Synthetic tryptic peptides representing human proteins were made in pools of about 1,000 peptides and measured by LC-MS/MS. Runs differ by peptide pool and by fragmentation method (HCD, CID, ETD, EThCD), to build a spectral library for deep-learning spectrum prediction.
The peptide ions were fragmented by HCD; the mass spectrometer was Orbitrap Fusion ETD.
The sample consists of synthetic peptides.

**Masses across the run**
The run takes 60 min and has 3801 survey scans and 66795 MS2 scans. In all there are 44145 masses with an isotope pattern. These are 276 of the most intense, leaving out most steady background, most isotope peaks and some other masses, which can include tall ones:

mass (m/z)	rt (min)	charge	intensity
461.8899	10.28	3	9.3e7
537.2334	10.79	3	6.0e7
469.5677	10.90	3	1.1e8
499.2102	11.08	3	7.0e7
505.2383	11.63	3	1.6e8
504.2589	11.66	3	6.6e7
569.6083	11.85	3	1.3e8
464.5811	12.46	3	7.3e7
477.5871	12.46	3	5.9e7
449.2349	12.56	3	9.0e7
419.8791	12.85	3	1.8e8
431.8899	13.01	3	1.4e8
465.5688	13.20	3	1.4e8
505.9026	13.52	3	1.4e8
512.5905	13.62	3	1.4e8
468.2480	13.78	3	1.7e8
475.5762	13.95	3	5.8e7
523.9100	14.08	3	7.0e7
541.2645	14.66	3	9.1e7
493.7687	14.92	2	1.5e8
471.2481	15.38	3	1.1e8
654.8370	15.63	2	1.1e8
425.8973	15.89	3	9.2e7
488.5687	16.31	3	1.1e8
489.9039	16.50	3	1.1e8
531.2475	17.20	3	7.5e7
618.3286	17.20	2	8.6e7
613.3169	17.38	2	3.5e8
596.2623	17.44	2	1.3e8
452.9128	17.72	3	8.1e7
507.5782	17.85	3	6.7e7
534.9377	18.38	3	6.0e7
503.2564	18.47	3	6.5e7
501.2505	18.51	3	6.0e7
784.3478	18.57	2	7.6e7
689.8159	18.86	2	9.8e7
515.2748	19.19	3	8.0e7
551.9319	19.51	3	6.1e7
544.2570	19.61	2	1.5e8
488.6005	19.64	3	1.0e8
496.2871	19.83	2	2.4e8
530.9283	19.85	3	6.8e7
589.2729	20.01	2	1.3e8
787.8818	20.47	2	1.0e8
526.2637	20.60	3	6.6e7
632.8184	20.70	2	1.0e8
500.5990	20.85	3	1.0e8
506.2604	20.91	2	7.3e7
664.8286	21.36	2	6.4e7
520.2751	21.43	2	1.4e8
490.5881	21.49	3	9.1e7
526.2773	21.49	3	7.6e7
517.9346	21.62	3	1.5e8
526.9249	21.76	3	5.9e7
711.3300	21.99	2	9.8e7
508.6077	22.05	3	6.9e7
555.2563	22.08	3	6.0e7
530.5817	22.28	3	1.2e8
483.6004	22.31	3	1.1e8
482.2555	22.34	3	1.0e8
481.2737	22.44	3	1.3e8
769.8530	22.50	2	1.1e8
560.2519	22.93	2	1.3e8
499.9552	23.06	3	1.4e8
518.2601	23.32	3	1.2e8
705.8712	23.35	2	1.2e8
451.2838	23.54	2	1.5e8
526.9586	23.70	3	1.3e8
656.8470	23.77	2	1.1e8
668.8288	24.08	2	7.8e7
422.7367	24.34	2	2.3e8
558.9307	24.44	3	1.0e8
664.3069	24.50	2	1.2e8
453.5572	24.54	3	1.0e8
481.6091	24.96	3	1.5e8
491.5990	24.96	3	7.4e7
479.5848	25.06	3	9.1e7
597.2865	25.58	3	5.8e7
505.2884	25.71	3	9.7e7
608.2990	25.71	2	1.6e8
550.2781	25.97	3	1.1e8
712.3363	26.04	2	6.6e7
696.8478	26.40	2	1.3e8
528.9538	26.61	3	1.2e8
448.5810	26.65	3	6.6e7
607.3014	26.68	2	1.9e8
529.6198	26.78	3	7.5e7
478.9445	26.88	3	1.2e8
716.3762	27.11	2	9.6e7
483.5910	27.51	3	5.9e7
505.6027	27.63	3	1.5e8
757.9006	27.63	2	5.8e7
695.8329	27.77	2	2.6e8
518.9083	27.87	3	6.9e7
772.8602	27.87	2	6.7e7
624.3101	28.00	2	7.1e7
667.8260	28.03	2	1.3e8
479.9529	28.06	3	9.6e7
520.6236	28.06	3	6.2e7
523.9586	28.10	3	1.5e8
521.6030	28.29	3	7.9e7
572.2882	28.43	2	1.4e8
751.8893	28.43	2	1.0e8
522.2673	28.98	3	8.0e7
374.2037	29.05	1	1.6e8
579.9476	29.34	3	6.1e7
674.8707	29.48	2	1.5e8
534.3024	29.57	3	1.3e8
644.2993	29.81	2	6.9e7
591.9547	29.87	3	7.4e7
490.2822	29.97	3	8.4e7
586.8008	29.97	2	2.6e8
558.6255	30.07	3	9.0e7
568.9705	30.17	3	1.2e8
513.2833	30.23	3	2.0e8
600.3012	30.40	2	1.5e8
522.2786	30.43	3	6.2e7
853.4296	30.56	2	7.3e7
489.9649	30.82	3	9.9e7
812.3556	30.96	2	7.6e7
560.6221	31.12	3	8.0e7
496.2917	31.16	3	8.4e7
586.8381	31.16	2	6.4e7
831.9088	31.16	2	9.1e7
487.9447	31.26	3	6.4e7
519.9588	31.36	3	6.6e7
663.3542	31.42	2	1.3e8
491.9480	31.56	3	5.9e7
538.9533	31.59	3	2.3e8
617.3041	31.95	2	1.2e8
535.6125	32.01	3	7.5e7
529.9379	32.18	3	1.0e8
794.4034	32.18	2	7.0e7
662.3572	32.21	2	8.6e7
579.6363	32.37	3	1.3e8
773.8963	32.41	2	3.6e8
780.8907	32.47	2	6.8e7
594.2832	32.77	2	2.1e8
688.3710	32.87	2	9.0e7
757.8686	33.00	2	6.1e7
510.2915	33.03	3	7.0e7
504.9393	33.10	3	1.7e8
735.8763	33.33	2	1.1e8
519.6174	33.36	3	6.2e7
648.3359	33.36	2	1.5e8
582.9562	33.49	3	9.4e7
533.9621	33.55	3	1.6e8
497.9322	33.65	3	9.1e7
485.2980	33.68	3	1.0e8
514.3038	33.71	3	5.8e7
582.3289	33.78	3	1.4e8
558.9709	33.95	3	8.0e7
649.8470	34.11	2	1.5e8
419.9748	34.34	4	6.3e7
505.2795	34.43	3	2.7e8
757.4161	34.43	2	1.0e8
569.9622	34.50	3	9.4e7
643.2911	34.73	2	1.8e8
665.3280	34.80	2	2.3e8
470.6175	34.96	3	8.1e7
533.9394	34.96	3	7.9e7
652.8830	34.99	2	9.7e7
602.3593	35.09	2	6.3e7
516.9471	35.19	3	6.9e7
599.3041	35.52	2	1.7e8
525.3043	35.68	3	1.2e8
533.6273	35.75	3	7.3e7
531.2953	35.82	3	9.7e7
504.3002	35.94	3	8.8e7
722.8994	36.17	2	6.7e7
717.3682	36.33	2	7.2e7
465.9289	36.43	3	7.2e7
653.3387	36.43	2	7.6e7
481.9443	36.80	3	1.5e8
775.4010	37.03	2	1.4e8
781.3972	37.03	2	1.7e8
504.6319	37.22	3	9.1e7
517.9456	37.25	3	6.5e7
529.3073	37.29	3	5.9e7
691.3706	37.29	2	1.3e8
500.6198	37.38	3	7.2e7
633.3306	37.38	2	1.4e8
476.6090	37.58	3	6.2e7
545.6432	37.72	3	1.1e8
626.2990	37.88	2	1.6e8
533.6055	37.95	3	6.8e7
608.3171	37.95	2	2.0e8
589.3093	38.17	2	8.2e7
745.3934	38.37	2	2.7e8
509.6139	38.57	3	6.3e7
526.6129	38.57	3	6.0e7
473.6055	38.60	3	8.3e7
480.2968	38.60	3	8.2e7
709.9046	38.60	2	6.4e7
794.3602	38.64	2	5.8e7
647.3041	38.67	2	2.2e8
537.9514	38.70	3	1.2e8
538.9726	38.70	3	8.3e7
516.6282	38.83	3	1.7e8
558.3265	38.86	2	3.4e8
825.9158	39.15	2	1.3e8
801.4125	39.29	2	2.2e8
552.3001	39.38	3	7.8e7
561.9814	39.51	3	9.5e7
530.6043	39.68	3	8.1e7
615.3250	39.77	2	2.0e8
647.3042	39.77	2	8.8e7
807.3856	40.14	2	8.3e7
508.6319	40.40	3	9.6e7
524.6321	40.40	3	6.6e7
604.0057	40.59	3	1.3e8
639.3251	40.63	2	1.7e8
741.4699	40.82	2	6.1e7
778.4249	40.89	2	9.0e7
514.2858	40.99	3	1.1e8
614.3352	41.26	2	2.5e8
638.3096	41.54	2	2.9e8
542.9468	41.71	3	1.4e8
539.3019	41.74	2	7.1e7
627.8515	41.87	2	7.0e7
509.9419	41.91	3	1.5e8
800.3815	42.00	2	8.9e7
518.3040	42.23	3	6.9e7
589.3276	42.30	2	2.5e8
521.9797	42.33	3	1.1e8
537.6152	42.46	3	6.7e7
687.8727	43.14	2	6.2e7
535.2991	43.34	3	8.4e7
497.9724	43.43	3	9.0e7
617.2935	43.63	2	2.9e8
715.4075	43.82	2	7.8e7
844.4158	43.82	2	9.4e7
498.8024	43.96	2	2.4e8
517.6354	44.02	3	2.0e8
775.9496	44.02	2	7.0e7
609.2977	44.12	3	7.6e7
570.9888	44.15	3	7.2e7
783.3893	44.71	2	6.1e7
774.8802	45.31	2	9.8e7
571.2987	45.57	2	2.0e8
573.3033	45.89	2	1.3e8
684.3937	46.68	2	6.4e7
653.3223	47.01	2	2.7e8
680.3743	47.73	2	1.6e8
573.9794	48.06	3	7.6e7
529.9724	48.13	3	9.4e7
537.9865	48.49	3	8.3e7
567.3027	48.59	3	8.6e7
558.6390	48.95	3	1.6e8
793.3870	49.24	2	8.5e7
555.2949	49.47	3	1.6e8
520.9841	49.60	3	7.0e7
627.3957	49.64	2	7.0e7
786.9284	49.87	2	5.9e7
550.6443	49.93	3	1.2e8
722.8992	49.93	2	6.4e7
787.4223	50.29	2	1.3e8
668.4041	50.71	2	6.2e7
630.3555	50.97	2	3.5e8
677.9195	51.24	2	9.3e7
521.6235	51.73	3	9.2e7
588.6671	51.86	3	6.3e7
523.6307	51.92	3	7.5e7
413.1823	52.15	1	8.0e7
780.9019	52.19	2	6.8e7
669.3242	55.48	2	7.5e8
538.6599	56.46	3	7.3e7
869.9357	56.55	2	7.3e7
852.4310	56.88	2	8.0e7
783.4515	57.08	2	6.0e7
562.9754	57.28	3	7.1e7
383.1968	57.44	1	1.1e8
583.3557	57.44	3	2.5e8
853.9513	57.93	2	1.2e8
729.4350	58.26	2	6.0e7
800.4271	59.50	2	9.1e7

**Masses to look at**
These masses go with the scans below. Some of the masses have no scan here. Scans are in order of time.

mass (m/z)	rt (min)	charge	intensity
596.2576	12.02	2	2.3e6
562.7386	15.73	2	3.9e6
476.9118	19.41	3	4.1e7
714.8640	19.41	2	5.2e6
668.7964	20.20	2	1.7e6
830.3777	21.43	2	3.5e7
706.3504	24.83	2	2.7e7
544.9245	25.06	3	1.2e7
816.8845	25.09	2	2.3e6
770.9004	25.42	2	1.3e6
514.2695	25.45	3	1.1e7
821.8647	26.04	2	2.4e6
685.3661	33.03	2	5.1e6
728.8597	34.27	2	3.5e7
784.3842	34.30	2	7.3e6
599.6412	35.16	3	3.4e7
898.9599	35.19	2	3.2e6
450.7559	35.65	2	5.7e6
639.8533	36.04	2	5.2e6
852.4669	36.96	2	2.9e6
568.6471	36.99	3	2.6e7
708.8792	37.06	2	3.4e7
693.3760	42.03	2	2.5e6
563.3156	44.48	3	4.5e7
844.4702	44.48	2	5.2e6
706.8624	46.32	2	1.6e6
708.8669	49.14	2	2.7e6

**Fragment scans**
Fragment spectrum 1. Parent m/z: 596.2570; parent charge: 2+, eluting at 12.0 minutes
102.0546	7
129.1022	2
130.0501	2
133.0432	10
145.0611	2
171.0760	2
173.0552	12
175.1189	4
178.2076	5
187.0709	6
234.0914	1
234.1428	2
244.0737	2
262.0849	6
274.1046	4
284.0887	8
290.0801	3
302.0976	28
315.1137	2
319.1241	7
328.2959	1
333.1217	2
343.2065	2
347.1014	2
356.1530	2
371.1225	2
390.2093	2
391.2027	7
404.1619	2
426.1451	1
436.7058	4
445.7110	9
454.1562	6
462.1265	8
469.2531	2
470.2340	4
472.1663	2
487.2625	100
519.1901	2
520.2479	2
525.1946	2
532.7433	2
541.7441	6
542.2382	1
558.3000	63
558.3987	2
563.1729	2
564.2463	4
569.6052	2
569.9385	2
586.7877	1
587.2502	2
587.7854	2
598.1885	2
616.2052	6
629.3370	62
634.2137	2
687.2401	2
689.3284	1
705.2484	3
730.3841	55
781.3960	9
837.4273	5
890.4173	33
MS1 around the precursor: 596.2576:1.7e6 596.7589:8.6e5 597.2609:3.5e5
Assigned peaks: y1 (175.1189), y3 (390.2093), y4 (487.2625), y5 (558.3000), y6 (629.3370), y7 (730.3841), y8 (890.4173), y8^2 (445.7110), b2 (173.0552), b3 (302.0976), b4 (462.1265), b5 (563.1729), b6 (634.2137), b7 (705.2484), y4-18 (469.2531), y4-17 (470.2340), y8-18^2 (436.7058), b3-18 (284.0887), b6-18 (616.2052), b7-18 (687.2401), a2 (145.0611), a3 (274.1046), parent-18^2 (587.2502), int. GE (187.0709), int. C[Carbamidomethyl]T-28 (234.0914), int. C[Carbamidomethyl]T-18 (244.0737), int. C[Carbamidomethyl]T (262.0849), int. EC[Carbamidomethyl] (290.0801), int. C[Carbamidomethyl]TA-18 (315.1137), int. C[Carbamidomethyl]TA (333.1217), int. GEC[Carbamidomethyl] (347.1014), int. C[Carbamidomethyl]TAA (404.1619), imm E (102.0546), imm C(cam) (133.0432)
First choice: DGEC[Carbamidomethyl]TAAPTNR, confident

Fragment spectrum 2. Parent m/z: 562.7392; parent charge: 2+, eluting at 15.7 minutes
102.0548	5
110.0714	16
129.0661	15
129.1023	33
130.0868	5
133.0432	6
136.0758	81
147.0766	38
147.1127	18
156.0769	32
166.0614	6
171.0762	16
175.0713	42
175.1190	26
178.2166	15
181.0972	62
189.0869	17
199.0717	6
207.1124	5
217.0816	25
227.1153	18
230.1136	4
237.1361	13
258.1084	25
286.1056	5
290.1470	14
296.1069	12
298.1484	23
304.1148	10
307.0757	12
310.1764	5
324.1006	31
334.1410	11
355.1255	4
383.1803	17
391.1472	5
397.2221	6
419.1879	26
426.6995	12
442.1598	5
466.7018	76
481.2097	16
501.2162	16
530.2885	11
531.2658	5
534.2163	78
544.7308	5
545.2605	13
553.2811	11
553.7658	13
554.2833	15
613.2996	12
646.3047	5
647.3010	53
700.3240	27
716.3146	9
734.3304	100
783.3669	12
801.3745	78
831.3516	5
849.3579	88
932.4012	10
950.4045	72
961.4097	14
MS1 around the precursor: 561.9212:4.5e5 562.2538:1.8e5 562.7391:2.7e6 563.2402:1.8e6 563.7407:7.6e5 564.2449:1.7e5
Assigned peaks: y1 (175.1190), y2 (290.1470), y3 (419.1879), y4 (534.2163), y5 (647.3010), y6 (734.3304), y7 (849.3579), y8 (950.4045), b2 (175.0713), b4 (391.1472), y6-18 (716.3146), y7-18 (831.3516), y8-18 (932.4012), y8-18^2 (466.7018), b3-18 (258.1084), a2 (147.0766), int. ST-18 (171.0762), int. ST (189.0869), int. TD-18 (199.0717), int. TD (217.0816), int. STD-18 (286.1056), int. STD (304.1148), imm E (102.0548)
First choice: SSTDSLDEDR, confident

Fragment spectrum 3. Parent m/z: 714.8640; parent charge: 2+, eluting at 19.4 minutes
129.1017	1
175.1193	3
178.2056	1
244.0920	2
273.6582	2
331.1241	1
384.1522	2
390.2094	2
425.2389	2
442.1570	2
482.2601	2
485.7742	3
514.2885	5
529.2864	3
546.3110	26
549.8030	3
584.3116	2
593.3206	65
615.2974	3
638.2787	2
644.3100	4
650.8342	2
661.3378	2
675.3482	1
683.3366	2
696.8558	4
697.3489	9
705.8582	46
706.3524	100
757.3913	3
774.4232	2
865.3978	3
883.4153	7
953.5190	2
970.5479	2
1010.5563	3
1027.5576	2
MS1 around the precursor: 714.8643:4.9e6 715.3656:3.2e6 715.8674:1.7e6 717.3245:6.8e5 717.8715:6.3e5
Assigned peaks: y1 (175.1193), y5 (546.3110), y6 (661.3378), y7 (774.4232), y9 (970.5479), y9^2 (485.7742), y10 (1027.5576), y10^2 (514.2885), y11^2 (549.8030), y12^2 (593.3206), y13^2 (650.8342), b2 (244.0920), b3 (331.1241), b9 (883.4153), y5-17 (529.2864), y6-17 (644.3100), y7-17 (757.3913), y9-17 (953.5190), b4-18 (384.1522), b5-17 (442.1570), b7-17 (638.2787), b9-18 (865.3978), parent-18^2 (705.8582), parent-17^2 (706.3524), int. PVLD (425.2389), int. PVLDG (482.2601)
First choice: QDSAGPVLDGARSR, confident

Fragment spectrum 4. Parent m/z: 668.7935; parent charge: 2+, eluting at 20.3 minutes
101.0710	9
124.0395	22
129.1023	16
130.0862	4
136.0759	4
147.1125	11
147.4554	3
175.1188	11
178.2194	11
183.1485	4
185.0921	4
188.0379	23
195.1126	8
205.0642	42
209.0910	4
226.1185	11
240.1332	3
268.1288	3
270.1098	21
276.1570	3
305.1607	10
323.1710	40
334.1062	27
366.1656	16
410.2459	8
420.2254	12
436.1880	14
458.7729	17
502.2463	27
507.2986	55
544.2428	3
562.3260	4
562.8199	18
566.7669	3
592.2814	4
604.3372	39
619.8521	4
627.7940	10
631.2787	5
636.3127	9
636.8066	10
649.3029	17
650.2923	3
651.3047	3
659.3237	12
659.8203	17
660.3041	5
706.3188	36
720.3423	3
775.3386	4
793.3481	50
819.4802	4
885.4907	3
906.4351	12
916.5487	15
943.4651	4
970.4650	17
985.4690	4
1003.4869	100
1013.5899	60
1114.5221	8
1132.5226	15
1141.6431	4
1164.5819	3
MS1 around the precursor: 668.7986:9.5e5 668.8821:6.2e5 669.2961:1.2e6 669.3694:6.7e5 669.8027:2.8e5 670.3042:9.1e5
Assigned peaks: y1 (147.1125), y2 (276.1570), y3 (436.1880), y5 (592.2814), y6 (649.3029), y7 (706.3188), y8 (793.3481), y9 (906.4351), y10 (1003.4869), y10^2 (502.2463), y11 (1132.5226), y11^2 (566.7669), b2 (205.0642), b3 (334.1062), b5 (544.2428), b6 (631.2787), y1-18 (129.1023), y1-17 (130.0862), y8-18 (775.3386), y10-18 (985.4690), y11-18 (1114.5221), b3-64 (270.1098), parent-64^2 (636.8066)
First choice: GM[Oxidation]EPLSGGGVC[Carbamidomethyl]EK, fairly confident

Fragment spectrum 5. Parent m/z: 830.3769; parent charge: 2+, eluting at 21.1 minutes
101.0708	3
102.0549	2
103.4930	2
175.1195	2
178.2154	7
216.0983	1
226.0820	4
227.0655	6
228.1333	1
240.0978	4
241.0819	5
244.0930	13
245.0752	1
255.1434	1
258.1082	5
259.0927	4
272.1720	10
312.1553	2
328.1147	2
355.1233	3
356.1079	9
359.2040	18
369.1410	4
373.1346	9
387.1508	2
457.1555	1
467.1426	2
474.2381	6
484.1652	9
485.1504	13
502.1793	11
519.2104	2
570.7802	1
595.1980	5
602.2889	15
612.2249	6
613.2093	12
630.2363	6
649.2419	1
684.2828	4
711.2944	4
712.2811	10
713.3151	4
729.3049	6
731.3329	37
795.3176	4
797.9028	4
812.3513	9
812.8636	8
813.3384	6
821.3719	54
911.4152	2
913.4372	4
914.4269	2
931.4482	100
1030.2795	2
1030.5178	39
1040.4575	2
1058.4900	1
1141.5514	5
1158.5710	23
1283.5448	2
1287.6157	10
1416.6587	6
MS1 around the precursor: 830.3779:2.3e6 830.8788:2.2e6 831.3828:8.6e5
Assigned peaks: y1 (175.1195), y2 (272.1720), y3 (359.2040), y5 (602.2889), y6 (731.3329), y8 (931.4482), y9 (1030.5178), y10 (1158.5710), y11 (1287.6157), y12 (1416.6587), b2 (244.0930), b3 (373.1346), b4 (502.1793), b5 (630.2363), b6 (729.3049), y2-17 (255.1434), y6-18 (713.3151), y8-18 (913.4372), y8-17 (914.4269), y10-17 (1141.5514), b2-18 (226.0820), b2-17 (227.0655), b3-18 (355.1233), b3-17 (356.1079), b4-18 (484.1652), b4-17 (485.1504), b5-18 (612.2249), b5-17 (613.2093), b6-18 (711.2944), b6-17 (712.2811), b8-18 (911.4152), b9-18 (1040.4575), b11-18 (1283.5448), a1 (101.0708), a2 (216.0983), parent-18^2 (821.3719), int. QV (228.1333), int. EQ-18 (240.0978), int. EE-18 (241.0819), int. DE (245.0752), int. EQ (258.1082), int. EE (259.0927), int. EEQ-18 (369.1410), int. EEQ (387.1508), imm E (102.0549)
First choice: QDEEQVTVEQDSPR, confident

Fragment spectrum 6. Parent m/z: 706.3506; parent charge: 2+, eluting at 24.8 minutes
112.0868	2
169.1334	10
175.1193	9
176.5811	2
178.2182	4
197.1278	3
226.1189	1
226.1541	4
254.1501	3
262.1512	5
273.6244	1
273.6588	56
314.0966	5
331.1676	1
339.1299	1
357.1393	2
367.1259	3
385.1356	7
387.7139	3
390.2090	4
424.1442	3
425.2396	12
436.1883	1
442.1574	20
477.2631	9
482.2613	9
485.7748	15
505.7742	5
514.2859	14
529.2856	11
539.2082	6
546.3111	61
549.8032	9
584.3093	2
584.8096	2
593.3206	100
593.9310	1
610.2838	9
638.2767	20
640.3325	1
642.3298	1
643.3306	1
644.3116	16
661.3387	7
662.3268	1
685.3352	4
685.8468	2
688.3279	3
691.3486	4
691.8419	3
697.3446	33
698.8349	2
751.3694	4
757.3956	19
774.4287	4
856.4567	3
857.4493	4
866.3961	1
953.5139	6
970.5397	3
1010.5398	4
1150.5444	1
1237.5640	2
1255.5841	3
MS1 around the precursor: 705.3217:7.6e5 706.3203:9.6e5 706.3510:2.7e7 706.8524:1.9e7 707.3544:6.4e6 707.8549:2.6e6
Against scan 3, the neutral mass is about 17.03 Da lighter. The peaks in common include scan 3's y5, y6, y7, y9, y9^2, y10^2, y11^2 and y12^2. Moved by the same mass: scan 3's b3 to 314.0966, b9 to 866.3961.
Assigned peaks: y1 (175.1193), y2 (262.1512), y5 (546.3111), y6 (661.3387), y7 (774.4287), y7^2 (387.7139), y9 (970.5397), y9^2 (485.7748), y10^2 (514.2859), y11^2 (549.8032), y12^2 (593.3206), b3 (314.0966), b4 (385.1356), b5 (442.1574), b6 (539.2082), b7 (638.2767), b8 (751.3694), b9 (866.3961), b12 (1150.5444), b13 (1237.5640), y5-17 (529.2856), y6-18 (643.3306), y6-17 (644.3116), y7-17 (757.3956), y8-17 (856.4567), y9-17 (953.5139), y9-17^2 (477.2631), y10-17 (1010.5398), y10-17^2 (505.7742), y12-18^2 (584.3093), y12-17^2 (584.8096), y13-17^2 (642.3298), b4-18 (367.1259), b5-18 (424.1442), b13-18^2 (610.2838), a4 (357.1393), parent-18^2 (697.3446), int. PV-28 (169.1334), int. PV (197.1278), int. AGP (226.1189), int. GPV (254.1501), int. PVLD (425.2396), int. PVLDG (482.2613), imm R-17 (112.0868)
First choice: [Gln->pyro-Glu]-QDSAGPVLDGARSR, confident

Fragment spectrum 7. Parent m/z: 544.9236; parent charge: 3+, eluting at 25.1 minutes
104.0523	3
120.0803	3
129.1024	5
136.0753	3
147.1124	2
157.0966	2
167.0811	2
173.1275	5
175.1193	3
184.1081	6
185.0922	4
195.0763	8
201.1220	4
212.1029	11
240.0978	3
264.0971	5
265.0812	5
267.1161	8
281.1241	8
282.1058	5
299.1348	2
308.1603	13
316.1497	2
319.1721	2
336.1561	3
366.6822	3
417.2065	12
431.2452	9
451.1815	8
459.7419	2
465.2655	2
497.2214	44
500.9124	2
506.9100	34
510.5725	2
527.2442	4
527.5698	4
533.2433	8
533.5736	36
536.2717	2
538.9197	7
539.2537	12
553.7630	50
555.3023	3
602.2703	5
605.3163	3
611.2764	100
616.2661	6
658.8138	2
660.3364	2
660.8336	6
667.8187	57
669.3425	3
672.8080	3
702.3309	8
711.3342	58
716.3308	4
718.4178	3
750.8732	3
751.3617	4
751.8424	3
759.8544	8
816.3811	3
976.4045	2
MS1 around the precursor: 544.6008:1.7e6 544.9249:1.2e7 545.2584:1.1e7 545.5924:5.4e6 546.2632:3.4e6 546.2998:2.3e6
Assigned peaks: y1 (175.1193), y3 (319.1721), y6^2 (366.6822), y7^2 (417.2065), y8^2 (497.2214), y9^2 (553.7630), y10^2 (611.2764), y11^2 (667.8187), y12^2 (711.3342), y13^2 (759.8544), y13^3 (506.9100), b2 (212.1029), b3 (299.1348), b5 (527.2442), y5-17 (555.3023), y7-17 (816.3811), y8-17 (976.4045), y10-18^2 (602.2703), y11-18^2 (658.8138), y12-18^2 (702.3309), b2-17 (195.0763), b3-18 (281.1241), b3-17 (282.1058), a2 (184.1081), parent-18^3 (538.9197), parent-17^3 (539.2537), int. PS-28 (157.0966), int. PS-18 (167.0811), int. SI-28 (173.1275), int. PS (185.0922), int. SI (201.1220), int. SID (316.1497)
First choice: NPSIDLC[Carbamidomethyl]TC[Carbamidomethyl]PRGSR, confident

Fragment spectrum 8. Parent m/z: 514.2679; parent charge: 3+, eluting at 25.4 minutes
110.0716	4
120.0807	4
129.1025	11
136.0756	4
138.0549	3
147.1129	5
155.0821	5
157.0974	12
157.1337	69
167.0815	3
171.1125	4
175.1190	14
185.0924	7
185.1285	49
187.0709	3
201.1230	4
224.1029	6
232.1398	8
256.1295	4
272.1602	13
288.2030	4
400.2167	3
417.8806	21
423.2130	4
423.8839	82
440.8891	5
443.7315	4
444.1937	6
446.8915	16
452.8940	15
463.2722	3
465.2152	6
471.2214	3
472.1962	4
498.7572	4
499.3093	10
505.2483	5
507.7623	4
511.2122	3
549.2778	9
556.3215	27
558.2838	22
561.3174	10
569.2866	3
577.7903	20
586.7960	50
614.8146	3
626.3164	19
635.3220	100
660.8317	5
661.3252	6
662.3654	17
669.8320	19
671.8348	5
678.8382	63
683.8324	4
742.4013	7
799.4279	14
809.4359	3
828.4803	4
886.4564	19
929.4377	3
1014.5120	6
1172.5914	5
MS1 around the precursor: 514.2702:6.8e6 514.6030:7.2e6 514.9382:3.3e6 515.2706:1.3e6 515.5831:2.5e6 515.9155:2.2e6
Assigned peaks: y1 (175.1190), y2 (288.2030), y4 (561.3174), y5 (662.3654), y6 (799.4279), y6^2 (400.2167), y7 (886.4564), y7^2 (443.7315), y8 (1014.5120), y8^2 (507.7623), y9^2 (558.2838), y10 (1172.5914), y10^2 (586.7960), y11^2 (635.3220), y11^3 (423.8839), y12^2 (678.8382), y12^3 (452.8940), b2 (185.1285), b3 (272.1602), y8-18^2 (498.7572), y9-18^2 (549.2778), y10-18^2 (577.7903), y11-18^2 (626.3164), y12-18^2 (669.8320), a2 (157.1337), int. PG (155.0821), int. SP-28 (157.0974), int. SP-18 (167.0815), int. SP (185.0924), int. LS (201.1230), int. PGT (256.1295), int. PGTQS (471.2214), imm H (110.0716)
First choice: ALSPGTQSHTC[Carbamidomethyl]LLR, confident

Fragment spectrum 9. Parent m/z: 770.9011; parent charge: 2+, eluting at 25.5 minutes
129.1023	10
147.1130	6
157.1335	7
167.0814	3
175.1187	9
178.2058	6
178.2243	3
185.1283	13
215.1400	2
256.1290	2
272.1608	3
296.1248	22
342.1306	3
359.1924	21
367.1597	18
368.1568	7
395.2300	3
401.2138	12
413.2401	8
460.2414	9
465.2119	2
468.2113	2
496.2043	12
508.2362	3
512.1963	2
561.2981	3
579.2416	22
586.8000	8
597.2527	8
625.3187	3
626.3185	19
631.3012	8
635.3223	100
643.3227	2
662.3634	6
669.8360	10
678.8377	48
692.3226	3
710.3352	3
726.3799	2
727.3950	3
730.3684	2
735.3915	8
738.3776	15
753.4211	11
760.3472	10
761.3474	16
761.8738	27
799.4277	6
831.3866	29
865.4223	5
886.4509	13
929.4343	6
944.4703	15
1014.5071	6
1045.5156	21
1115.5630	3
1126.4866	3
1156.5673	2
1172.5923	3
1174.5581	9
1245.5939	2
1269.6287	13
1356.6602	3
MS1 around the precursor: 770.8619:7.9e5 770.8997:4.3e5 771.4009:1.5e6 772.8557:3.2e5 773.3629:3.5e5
The same neutral mass as scan 8, at another charge and at about the same time. The peaks in common include scan 8's y5, y6, y7, y8, y10, y10^2, y11^2 and y12^2.
Assigned peaks: y1 (175.1187), y5 (662.3634), y6 (799.4277), y7 (886.4509), y8 (1014.5071), y9 (1115.5630), y10 (1172.5923), y10^2 (586.8000), y11 (1269.6287), y11^2 (635.3223), y12 (1356.6602), y12^2 (678.8377), y13^2 (735.3915), b2 (185.1283), b3 (272.1608), y11-18^2 (626.3185), y12-18^2 (669.8360), y13-18^2 (726.3799), a2 (157.1335), parent-18^2 (761.8738), int. PGT (256.1290)
First choice: ALSPGTQSHTC[Carbamidomethyl]LLR, confident

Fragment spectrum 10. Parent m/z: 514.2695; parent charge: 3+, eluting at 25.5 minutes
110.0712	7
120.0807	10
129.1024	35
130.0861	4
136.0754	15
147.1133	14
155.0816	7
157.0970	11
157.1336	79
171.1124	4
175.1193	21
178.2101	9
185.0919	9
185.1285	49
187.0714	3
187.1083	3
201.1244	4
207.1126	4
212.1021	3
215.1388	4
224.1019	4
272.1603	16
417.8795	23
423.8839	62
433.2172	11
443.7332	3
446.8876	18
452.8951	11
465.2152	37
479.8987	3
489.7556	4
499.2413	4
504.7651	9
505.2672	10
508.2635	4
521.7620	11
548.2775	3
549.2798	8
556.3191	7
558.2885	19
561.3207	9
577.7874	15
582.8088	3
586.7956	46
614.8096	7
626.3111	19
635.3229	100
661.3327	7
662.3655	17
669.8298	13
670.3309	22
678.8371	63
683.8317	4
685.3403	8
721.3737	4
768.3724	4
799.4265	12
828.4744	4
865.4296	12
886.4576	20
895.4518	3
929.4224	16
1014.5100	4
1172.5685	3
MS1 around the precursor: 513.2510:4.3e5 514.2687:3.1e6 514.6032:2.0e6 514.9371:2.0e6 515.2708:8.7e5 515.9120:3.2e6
Same neutral mass as scan 9, at another charge and at about the same time. Recurring here: scan 9's y1, y5, y6, y7, y8, y10^2, y11^2 and y12^2.
Assigned peaks: y1 (175.1193), y4 (561.3207), y5 (662.3655), y6 (799.4265), y7 (886.4576), y7^2 (443.7332), y8 (1014.5100), y9^2 (558.2885), y10^2 (586.7956), y11^2 (635.3229), y11^3 (423.8839), y12^2 (678.8371), y12^3 (452.8951), b2 (185.1285), b3 (272.1603), y8-17^2 (499.2413), y9-18^2 (549.2798), y10-18^2 (577.7874), y11-18^2 (626.3111), y12-18^2 (669.8298), y12-17^2 (670.3309), a2 (157.1336), parent-18^3 (508.2635), int. PG (155.0816), int. SP-28 (157.0970), int. SP (185.0919), int. LS (201.1244), imm H (110.0712)
First choice: ALSPGTQSHTC[Carbamidomethyl]LLR, confident

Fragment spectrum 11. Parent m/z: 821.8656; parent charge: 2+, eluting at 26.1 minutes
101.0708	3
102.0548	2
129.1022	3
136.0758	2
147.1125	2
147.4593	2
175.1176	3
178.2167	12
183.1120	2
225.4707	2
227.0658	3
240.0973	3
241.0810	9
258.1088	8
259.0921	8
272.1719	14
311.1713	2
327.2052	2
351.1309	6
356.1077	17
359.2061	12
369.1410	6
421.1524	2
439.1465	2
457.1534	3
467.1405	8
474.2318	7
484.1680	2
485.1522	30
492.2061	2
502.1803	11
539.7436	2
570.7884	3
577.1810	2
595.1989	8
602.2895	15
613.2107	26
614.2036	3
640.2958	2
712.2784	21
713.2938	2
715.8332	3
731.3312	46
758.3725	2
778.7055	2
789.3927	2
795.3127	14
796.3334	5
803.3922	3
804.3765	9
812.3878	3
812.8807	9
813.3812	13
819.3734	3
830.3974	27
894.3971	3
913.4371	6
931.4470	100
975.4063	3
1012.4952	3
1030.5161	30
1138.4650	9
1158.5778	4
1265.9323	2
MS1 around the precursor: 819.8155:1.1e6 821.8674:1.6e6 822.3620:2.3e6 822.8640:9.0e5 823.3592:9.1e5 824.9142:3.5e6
Compared with scan 5, this peptide measures about 17.02 Da lighter. The peaks in common include scan 5's y1, y2, y3, y5, y6, y8, y9 and y10. Shifted by that mass: that scan's b2 to 227.0658, b3 to 356.1077, b4 to 485.1522, b5 to 613.2107, b6 to 712.2784.
Assigned peaks: y1 (175.1176), y2 (272.1719), y3 (359.2061), y4 (474.2318), y5 (602.2895), y6 (731.3312), y7 (830.3974), y8 (931.4470), y9 (1030.5161), y10 (1158.5778), b2 (227.0658), b3 (356.1077), b4 (485.1522), b5 (613.2107), b6 (712.2784), y7-18 (812.3878), y8-18 (913.4371), y9-18 (1012.4952), y10-18^2 (570.7884), b4-18 (467.1405), b5-18 (595.1989), b7-18 (795.3127), a4 (457.1534), int. EQ-18 (240.0973), int. EE-18 (241.0810), int. EQ (258.1088), int. EE (259.0921), int. DEEQ (502.1803), imm Q (101.0708), imm E (102.0548), b5+i (614.2036), b6+i (713.2938)
First choice: [Gln->pyro-Glu]-QDEEQVTVEQDSPR, confident

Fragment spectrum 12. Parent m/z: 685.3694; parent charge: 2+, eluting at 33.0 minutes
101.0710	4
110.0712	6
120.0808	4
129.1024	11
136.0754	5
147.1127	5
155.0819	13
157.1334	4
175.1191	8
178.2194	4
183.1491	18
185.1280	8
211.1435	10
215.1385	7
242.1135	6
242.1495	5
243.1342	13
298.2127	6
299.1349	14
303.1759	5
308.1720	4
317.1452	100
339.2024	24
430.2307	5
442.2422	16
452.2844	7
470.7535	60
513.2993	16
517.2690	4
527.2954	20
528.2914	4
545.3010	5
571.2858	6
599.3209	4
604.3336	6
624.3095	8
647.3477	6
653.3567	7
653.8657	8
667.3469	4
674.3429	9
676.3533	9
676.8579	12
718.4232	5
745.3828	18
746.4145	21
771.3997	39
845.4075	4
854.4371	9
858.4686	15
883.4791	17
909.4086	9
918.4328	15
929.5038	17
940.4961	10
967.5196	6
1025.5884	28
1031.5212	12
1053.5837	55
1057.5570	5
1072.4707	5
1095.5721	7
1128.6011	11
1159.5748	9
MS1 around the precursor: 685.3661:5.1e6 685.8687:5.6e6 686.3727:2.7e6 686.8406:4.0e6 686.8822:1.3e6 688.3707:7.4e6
Assigned peaks: -
First choice: no reliable match

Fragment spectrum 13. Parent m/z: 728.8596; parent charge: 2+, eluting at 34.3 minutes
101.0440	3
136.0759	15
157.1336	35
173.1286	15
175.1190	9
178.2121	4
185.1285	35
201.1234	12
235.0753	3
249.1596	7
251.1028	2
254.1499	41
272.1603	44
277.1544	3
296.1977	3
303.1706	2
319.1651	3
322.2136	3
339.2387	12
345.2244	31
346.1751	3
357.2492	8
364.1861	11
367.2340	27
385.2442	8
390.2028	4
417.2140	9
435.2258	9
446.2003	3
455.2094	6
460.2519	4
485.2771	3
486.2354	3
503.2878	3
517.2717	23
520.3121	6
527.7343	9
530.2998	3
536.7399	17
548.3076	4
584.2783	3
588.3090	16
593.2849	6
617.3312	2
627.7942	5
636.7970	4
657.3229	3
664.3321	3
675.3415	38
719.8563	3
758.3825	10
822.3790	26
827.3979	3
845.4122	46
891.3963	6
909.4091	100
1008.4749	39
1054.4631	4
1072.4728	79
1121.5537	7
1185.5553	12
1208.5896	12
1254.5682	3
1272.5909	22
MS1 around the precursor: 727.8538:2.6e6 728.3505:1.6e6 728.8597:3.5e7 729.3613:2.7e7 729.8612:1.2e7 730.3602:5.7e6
Assigned peaks: y1 (175.1190), y3 (345.2244), y4 (460.2519), y5 (517.2717), y6 (588.3090), y7 (675.3415), y8 (822.3790), y9 (909.4091), y9^2 (455.2094), y10 (1072.4728), y10^2 (536.7399), y11 (1185.5553), y11^2 (593.2849), y12 (1272.5909), y12^2 (636.7970), b2 (185.1285), b3 (272.1603), b4 (385.2442), b5 (548.3076), y8-64 (758.3825), y9-64 (845.4122), y9-18 (891.3963), y9-18^2 (446.2003), y10-64 (1008.4749), y10-18 (1054.4631), y10-18^2 (527.7343), y11-64 (1121.5537), y11-18^2 (584.2783), y12-64 (1208.5896), y12-18 (1254.5682), y12-18^2 (627.7942), b3-18 (254.1499), b4-18 (367.2340), b5-18 (530.2998), b6-18 (617.3312), a2 (157.1336), a4 (357.2492), a5 (520.3121), parent-18^2 (719.8563), int. LS-28 (173.1286), int. LS (201.1234), int. SM[Oxidation] (235.0753), int. LY-28 (249.1596), int. YS (251.1028), int. LY (277.1544), int. SLY-18 (346.1751), int. SLY (364.1861), imm Y (136.0759)
First choice: ALSLYSM[Oxidation]SAGDGLR, confident

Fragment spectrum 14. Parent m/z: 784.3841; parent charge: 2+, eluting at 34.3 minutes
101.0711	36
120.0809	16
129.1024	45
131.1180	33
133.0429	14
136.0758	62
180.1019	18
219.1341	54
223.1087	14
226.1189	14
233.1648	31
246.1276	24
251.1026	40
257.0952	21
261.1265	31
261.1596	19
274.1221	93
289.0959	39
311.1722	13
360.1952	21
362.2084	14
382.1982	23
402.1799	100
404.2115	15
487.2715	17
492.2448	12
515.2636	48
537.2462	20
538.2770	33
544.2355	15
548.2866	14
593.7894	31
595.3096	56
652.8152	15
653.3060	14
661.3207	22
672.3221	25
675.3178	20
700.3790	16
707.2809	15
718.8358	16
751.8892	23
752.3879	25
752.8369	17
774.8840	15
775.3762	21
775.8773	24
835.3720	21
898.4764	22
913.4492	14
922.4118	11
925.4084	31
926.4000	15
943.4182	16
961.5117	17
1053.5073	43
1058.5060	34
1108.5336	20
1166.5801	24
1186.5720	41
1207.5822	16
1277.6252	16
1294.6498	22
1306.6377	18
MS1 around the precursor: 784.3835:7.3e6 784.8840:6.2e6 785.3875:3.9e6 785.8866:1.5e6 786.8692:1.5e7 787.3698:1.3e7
Assigned peaks: y2 (219.1341), y3 (382.1982), y8 (925.4084), y9 (1053.5073), y10 (1166.5801), y11 (1294.6498), b2 (274.1221), b3 (402.1799), b4 (515.2636), b6 (700.3790), b8 (898.4764), b9 (1058.5060), b10 (1186.5720), b10^2 (593.7894), b11^2 (675.3178), b12^2 (718.8358), y4-18 (492.2448), y11-17 (1277.6252), a2 (246.1276), a4 (487.2715), parent-18^2 (775.3762), parent-17^2 (775.8773), int. YS-28 (223.1087), int. YS (251.1026), int. C[Carbamidomethyl]Q (289.0959), imm Q (101.0711), imm C(cam) (133.0429), imm Y (136.0758), y8+i (926.4000)
First choice: LC[Carbamidomethyl]QLKGPTC[Carbamidomethyl]QYSL, confident

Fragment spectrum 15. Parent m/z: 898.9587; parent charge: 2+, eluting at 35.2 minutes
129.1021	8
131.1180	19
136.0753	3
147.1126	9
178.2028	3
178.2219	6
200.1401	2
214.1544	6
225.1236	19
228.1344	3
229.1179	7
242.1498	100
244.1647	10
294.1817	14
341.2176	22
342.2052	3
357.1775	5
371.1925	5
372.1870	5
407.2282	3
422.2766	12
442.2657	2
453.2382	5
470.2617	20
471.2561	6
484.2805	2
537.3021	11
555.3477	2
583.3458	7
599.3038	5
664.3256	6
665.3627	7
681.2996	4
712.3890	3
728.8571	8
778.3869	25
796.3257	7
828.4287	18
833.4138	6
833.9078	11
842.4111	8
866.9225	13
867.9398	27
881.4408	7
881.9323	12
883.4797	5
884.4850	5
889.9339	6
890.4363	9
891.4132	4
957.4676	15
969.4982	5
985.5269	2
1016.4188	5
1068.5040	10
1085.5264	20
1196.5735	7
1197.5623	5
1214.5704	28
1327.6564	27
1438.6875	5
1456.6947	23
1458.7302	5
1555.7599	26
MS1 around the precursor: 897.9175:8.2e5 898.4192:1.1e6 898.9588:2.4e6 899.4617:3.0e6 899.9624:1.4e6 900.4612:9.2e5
Assigned peaks: y1 (147.1126), y2 (294.1817), y3 (422.2766), y4 (537.3021), y5 (665.3627), y6 (828.4287), y7 (957.4676), y8 (1085.5264), y9 (1214.5704), y10 (1327.6564), y10^2 (664.3256), y11 (1456.6947), y11^2 (728.8571), y12 (1555.7599), y12^2 (778.3869), y13^2 (842.4111), b2 (242.1498), b3 (341.2176), b4 (470.2617), b5 (583.3458), b6 (712.3890), b8 (969.4982), y1-18 (129.1021), y8-17 (1068.5040), y11-18 (1438.6875), y13-18^2 (833.4138), y13-17^2 (833.9078), b2-17 (225.1236), b4-17 (453.2382), a2 (214.1544), a4 (442.2657), a5 (555.3477), parent-17^2 (890.4363), int. QV-28 (200.1401), int. QV (228.1344), int. VE (229.1179), int. VEL (342.2052), int. QVE (357.1775), int. LEQ (371.1925), int. QDK (372.1870), imm Y (136.0753)
First choice: LQVELEQEYQDKFK, confident

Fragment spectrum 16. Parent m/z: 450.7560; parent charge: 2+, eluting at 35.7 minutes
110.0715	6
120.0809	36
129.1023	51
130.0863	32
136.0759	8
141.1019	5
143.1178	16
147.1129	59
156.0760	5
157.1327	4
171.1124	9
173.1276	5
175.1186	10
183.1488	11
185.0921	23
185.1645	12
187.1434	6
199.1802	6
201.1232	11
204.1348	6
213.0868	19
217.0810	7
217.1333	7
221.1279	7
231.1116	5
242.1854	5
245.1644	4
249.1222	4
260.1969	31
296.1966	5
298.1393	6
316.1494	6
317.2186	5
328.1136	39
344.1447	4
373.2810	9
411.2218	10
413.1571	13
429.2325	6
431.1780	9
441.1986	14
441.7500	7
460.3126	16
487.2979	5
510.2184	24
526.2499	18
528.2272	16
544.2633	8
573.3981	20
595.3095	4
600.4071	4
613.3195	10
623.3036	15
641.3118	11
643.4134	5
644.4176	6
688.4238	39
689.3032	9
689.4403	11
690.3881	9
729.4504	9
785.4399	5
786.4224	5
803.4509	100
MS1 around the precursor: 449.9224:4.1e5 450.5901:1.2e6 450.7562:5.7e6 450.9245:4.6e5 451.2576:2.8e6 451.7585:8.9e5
Assigned peaks: y1 (147.1129), y2 (260.1969), y3 (373.2810), y4 (460.3126), y5 (573.3981), y6 (688.4238), y7 (803.4509), b2 (213.0868), b3 (328.1136), b4 (441.1986), b5 (528.2272), b6 (641.3118), y1-18 (129.1023), y1-17 (130.0863), y2-18 (242.1854), y7-18 (785.4399), y7-17 (786.4224), b5-18 (510.2184), b6-18 (623.3036), a2 (185.0921), a6 (613.3195), parent-18^2 (441.7500), int. LS-28 (173.1276), int. LS (201.1232), int. DLS-18 (298.1393), int. DLS (316.1494), int. DDL (344.1447), int. DLSL (429.2325), int. DDLS (431.1780)
First choice: PDDLSLLK, confident

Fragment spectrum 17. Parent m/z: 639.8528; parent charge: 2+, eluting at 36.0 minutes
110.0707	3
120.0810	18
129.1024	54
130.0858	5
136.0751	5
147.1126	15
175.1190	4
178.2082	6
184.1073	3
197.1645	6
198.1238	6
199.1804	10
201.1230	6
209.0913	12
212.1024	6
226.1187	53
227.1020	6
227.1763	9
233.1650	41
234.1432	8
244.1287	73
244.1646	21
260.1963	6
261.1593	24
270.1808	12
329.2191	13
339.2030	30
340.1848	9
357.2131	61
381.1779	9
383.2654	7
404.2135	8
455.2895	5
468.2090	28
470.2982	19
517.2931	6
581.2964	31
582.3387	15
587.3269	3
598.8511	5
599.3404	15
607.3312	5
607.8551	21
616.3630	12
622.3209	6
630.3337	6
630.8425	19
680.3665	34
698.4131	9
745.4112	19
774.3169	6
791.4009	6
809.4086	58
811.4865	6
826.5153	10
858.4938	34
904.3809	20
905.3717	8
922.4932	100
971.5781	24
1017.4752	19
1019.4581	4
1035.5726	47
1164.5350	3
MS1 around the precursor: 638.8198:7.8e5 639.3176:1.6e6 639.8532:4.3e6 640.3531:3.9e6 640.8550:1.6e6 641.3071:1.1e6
Assigned peaks: y1 (147.1126), y2 (234.1432), y3 (381.1779), y4 (468.2090), y5 (581.2964), y6 (680.3665), y7 (809.4086), y8 (922.4932), y9 (1035.5726), y10^2 (582.3387), b2 (244.1287), b3 (357.2131), b4 (470.2982), b5 (599.3404), b6 (698.4131), b7 (811.4865), y1-18 (129.1024), y1-17 (130.0858), y4-64 (404.2135), y5-64 (517.2931), y6-64 (616.3630), y7-64 (745.4112), y7-18 (791.4009), y8-64 (858.4938), y9-64 (971.5781), b2-18 (226.1187), b2-17 (227.1020), b3-18 (339.2030), b3-17 (340.1848), a3 (329.2191), parent-64^2 (607.8551), parent-18^2 (630.8425), int. IL-28 (199.1804), int. LS (201.1230), int. IL (227.1763), int. ILEV (455.2895)
First choice: DKILEVLSM[Oxidation]SK, confident

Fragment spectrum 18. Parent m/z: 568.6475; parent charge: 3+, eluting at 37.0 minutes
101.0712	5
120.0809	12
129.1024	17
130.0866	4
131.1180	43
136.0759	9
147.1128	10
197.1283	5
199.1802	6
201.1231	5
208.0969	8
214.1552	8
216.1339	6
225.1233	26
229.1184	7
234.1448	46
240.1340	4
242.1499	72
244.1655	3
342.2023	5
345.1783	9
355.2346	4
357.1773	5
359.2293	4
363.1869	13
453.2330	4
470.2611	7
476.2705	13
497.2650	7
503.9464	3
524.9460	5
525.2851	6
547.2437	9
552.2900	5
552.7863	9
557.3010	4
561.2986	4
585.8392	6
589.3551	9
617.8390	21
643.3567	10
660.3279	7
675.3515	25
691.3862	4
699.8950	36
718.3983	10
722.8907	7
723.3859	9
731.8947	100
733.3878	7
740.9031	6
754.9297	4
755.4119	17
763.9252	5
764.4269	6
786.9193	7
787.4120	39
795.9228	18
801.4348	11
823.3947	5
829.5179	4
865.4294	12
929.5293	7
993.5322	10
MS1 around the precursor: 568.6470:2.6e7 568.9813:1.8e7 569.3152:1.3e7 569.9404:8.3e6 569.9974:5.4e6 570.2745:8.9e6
Assigned peaks: y1 (147.1128), y2 (234.1448), y3 (363.1869), y4 (476.2705), y5 (589.3551), y6 (718.3983), y7 (865.4294), y8 (993.5322), y8^2 (497.2650), y9^2 (561.2986), y10^2 (617.8390), y11^2 (675.3515), y12^2 (731.8947), y13^2 (795.9228), b2 (242.1499), b3 (355.2346), b4 (470.2611), y1-18 (129.1024), y1-17 (130.0866), y2-18 (216.1339), y3-18 (345.1783), y7-64 (801.4348), y8-64 (929.5293), y9-18^2 (552.2900), y9-17^2 (552.7863), y10-64^2 (585.8392), y11-64^2 (643.3567), y12-64^2 (699.8950), y12-18^2 (722.8907), y12-17^2 (723.3859), y13-64^2 (763.9252), y13-18^2 (786.9193), y13-17^2 (787.4120), b2-17 (225.1233), b4-17 (453.2330), a2 (214.1552), int. LD-28 (201.1231), int. LD (229.1184), int. LDL (342.2023), int. QLD (357.1773), imm Q (101.0712), y13-64^2+i (764.4269)
First choice: LQLDLQKM[Oxidation]ELLESK, confident

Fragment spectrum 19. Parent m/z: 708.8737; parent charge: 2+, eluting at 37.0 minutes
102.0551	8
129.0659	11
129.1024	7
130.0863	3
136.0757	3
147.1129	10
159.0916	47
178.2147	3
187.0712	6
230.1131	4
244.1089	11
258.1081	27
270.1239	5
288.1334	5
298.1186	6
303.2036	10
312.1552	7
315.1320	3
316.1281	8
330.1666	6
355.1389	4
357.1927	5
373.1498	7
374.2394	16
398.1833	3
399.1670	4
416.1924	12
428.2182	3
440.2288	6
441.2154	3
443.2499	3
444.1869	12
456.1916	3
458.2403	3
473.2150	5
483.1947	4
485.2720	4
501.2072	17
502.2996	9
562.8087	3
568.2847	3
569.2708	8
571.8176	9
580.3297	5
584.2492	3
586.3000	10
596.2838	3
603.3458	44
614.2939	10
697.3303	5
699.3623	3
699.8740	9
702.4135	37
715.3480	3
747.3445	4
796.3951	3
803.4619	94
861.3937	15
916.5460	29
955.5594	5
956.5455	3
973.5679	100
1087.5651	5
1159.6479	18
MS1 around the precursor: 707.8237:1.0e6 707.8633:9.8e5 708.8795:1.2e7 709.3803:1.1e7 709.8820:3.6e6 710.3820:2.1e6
Assigned peaks: y1 (147.1129), y3 (303.2036), y4 (374.2394), y5 (502.2996), y6 (603.3458), y7 (702.4135), y8 (803.4619), y9 (916.5460), y10 (973.5679), y11 (1159.6479), y11^2 (580.3297), b2 (129.0659), b3 (258.1081), b4 (444.1869), b5 (501.2072), b6 (614.2939), b7 (715.3480), y1-18 (129.1024), y1-17 (130.0863), y5-17 (485.2720), y10-18 (955.5594), y10-17 (956.5455), y11-17^2 (571.8176), b5-18 (483.1947), b6-18 (596.2838), b7-18 (697.3303), b8-18 (796.3951), a3 (230.1131), a4 (416.1924), a5 (473.2150), a6 (586.3000), parent-18^2 (699.8740), int. GE (187.0712), int. WG (244.1089), int. EW-28 (288.1334), int. EW-18 (298.1186), int. EW (316.1281), int. GEW-18 (355.1389), int. WGL (357.1927), int. GEW (373.1498), int. WGLT (458.2403), imm E (102.0551), imm W (159.0916)
First choice: AGEWGLTVTQAGVK, fairly confident

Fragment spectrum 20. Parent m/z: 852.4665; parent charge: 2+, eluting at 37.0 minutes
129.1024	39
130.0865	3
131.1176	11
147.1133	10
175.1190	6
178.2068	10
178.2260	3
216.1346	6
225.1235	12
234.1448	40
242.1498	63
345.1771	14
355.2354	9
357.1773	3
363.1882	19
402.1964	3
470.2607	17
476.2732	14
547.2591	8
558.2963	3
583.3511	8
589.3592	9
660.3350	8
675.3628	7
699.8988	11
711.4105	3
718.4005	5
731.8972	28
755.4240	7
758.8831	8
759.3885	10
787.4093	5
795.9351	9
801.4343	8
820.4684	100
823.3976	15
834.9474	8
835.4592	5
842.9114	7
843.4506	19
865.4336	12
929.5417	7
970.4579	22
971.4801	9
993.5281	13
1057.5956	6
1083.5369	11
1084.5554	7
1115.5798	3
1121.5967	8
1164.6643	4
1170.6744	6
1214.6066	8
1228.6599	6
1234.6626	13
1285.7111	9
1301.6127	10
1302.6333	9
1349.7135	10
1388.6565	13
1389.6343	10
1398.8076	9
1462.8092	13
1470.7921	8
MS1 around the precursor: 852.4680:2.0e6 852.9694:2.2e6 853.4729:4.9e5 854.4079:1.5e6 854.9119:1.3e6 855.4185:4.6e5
The same neutral mass as scan 18, at another charge and at about the same time. Shared peaks include scan 18's y4, y5, y6, y7, y8, y11^2, y12^2 and y13^2.
Assigned peaks: y1 (147.1133), y2 (234.1448), y3 (363.1882), y4 (476.2732), y5 (589.3592), y6 (718.4005), y7 (865.4336), y8 (993.5281), y9 (1121.5967), y10 (1234.6626), y11 (1349.7135), y11^2 (675.3628), y12 (1462.8092), y12^2 (731.8972), y13^2 (795.9351), b2 (242.1498), b3 (355.2354), b4 (470.2607), b5 (583.3511), b6 (711.4105), b9 (1115.5798), b9^2 (558.2963), b10 (1228.6599), b12 (1470.7921), y1-18 (129.1024), y1-17 (130.0865), y2-18 (216.1346), y3-18 (345.1771), y7-64 (801.4343), y8-64 (929.5417), y9-64 (1057.5956), y10-64 (1170.6744), y11-64 (1285.7111), y12-64^2 (699.8988), y13-17^2 (787.4093), b2-17 (225.1235), b10-64 (1164.6643), parent-64^2 (820.4684), parent-18^2 (843.4506), int. QLD (357.1773)
First choice: LQLDLQKM[Oxidation]ELLESK, confident
Apparently also in the isolation window: GEKSSMLFYINEER [z=2] - y1 (175.1190), b4 (402.1964), y5 (660.3350), y6 (823.3976), y7 (970.4579), y8 (1083.5369), y9 (1214.6066), y10 (1301.6127), y11 (1388.6565)

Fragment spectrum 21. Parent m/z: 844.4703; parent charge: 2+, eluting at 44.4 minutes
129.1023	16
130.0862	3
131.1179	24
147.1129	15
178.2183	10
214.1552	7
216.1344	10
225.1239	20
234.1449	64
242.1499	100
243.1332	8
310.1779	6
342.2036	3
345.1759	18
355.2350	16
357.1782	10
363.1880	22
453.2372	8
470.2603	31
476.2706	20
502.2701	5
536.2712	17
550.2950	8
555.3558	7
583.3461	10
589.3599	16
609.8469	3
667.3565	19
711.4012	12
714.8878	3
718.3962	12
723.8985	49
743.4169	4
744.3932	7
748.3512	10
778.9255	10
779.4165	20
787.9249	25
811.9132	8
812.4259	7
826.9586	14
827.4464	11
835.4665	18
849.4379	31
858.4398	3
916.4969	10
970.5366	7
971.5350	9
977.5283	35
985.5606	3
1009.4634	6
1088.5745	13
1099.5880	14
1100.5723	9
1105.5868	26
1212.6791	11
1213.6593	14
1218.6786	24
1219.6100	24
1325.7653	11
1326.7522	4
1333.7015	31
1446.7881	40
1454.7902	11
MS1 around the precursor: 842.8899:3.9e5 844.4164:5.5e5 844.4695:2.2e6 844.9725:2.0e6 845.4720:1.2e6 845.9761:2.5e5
Against scan 20, the neutral mass is about 15.99 Da lighter. The peaks in common include scan 20's b5, b6, y1, y2, y3, y4, y5 and y6. Moved by the same mass, divided by the ion's charge: that scan's b9 to 1099.5880, b9^2 to 550.2950, b10 to 1212.6791, b12 to 1454.7902, y7 to 849.4379.
Assigned peaks: y1 (147.1129), y2 (234.1449), y3 (363.1880), y4 (476.2706), y5 (589.3599), y6 (718.3962), y7 (849.4379), y8 (977.5283), y9 (1105.5868), y10 (1218.6786), y10^2 (609.8469), y11 (1333.7015), y11^2 (667.3565), y12 (1446.7881), y12^2 (723.8985), y13^2 (787.9249), b2 (242.1499), b3 (355.2350), b4 (470.2603), b5 (583.3461), b6 (711.4012), b8 (970.5366), b9 (1099.5880), b9^2 (550.2950), b10 (1212.6791), b11 (1325.7653), b12 (1454.7902), y1-18 (129.1023), y1-17 (130.0862), y2-18 (216.1344), y3-18 (345.1759), y9-17 (1088.5745), y12-18^2 (714.8878), y13-18^2 (778.9255), y13-17^2 (779.4165), b2-17 (225.1239), b4-17 (453.2372), a2 (214.1552), a5 (555.3558), parent-18^2 (835.4665), int. EL (243.1332), int. LDL (342.2036), int. QLD (357.1782), int. KMEL (502.2701), b11+i (1326.7522)
First choice: LQLDLQKMELLESK, confident
Apparently also in the isolation window: EPLEPLNFPDPEYK [z=2] - y2 (310.1779), y4 (536.2712), y6 (748.3512), y8 (1009.4634), y10 (1219.6100)

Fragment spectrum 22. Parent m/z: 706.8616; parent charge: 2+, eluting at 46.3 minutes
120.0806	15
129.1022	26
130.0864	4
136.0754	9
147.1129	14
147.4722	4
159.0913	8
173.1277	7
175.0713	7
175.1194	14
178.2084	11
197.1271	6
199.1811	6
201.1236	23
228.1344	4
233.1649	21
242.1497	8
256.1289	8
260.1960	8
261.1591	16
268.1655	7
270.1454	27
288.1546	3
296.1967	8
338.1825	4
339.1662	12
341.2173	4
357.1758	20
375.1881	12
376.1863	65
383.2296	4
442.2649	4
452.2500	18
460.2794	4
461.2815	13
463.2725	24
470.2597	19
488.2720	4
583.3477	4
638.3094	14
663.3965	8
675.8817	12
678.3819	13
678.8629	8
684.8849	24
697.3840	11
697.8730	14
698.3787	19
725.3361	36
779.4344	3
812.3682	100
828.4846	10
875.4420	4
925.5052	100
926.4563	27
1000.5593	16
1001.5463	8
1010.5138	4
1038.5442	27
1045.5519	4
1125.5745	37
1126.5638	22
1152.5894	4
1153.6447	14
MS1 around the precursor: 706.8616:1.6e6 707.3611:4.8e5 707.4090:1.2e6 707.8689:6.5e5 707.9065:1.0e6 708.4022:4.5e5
Assigned peaks: y1 (175.1194), y2 (338.1825), y4 (638.3094), y5 (725.3361), y6 (812.3682), y8 (1038.5442), y9 (1125.5745), b2 (175.0713), b3 (288.1546), b4 (375.1881), b5 (488.2720), b3-18 (270.1454), b4-18 (357.1758), b5-18 (470.2597), b6-18 (583.3477), a5 (460.2794), imm Y (136.0754), imm W (159.0913), y9+i (1126.5638)
First choice: SSLSLLSSWNYR, confident

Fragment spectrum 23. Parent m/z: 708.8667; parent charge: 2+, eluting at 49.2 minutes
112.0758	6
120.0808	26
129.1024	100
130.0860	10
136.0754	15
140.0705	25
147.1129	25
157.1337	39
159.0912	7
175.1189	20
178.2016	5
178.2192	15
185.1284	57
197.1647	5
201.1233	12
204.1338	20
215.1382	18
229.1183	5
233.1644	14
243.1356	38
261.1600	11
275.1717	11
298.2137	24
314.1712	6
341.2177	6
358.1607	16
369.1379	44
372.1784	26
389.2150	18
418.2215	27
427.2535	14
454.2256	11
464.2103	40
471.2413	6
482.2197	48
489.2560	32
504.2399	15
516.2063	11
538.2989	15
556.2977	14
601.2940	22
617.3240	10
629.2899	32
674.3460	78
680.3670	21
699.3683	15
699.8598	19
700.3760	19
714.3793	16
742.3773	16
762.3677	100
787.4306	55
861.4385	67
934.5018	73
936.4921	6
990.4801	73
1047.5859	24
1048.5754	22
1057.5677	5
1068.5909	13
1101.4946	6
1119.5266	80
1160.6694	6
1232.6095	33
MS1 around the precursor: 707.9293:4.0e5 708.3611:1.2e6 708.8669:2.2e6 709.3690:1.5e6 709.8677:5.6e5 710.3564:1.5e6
Assigned peaks: y1 (175.1189), y3 (418.2215), y4 (489.2560), y6 (762.3677), y7 (861.4385), y8 (990.4801), y9 (1119.5266), y10 (1232.6095), b2 (185.1284), b3 (298.2137), b4 (427.2535), b5 (556.2977), y4-18 (471.2413), y9-18 (1101.4946), a2 (157.1337), parent-18^2 (699.8598), int. EEV (358.1607), int. LEE (372.1784), imm W (159.0912)
First choice: ALLEEVSWAGWR, confident

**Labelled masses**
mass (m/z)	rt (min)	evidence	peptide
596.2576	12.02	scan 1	DGEC[Carbamidomethyl]TAAPTNR
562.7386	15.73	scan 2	SSTDSLDEDR
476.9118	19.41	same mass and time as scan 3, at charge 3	QDSAGPVLDGARSR
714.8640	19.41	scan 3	QDSAGPVLDGARSR
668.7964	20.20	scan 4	GM[Oxidation]EPLSGGGVC[Carbamidomethyl]EK
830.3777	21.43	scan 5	QDEEQVTVEQDSPR
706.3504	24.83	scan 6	[Gln->pyro-Glu]-QDSAGPVLDGARSR
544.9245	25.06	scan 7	NPSIDLC[Carbamidomethyl]TC[Carbamidomethyl]PRGSR
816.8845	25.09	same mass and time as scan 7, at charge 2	NPSIDLC[Carbamidomethyl]TC[Carbamidomethyl]PRGSR
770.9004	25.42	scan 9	ALSPGTQSHTC[Carbamidomethyl]LLR
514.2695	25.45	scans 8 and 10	ALSPGTQSHTC[Carbamidomethyl]LLR
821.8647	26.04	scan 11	[Gln->pyro-Glu]-QDEEQVTVEQDSPR
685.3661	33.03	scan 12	unassigned
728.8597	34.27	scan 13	ALSLYSM[Oxidation]SAGDGLR
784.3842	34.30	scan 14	LC[Carbamidomethyl]QLKGPTC[Carbamidomethyl]QYSL
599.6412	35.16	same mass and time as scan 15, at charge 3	LQVELEQEYQDKFK
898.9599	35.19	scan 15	LQVELEQEYQDKFK
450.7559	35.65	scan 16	PDDLSLLK
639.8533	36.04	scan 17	DKILEVLSM[Oxidation]SK
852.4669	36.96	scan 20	LQLDLQKM[Oxidation]ELLESK
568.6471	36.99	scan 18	LQLDLQKM[Oxidation]ELLESK
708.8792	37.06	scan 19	AGEWGLTVTQAGVK
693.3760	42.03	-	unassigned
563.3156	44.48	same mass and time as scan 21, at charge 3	LQLDLQKMELLESK
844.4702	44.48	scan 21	LQLDLQKMELLESK
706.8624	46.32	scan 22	SSLSLLSSWNYR
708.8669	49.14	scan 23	ALLEEVSWAGWR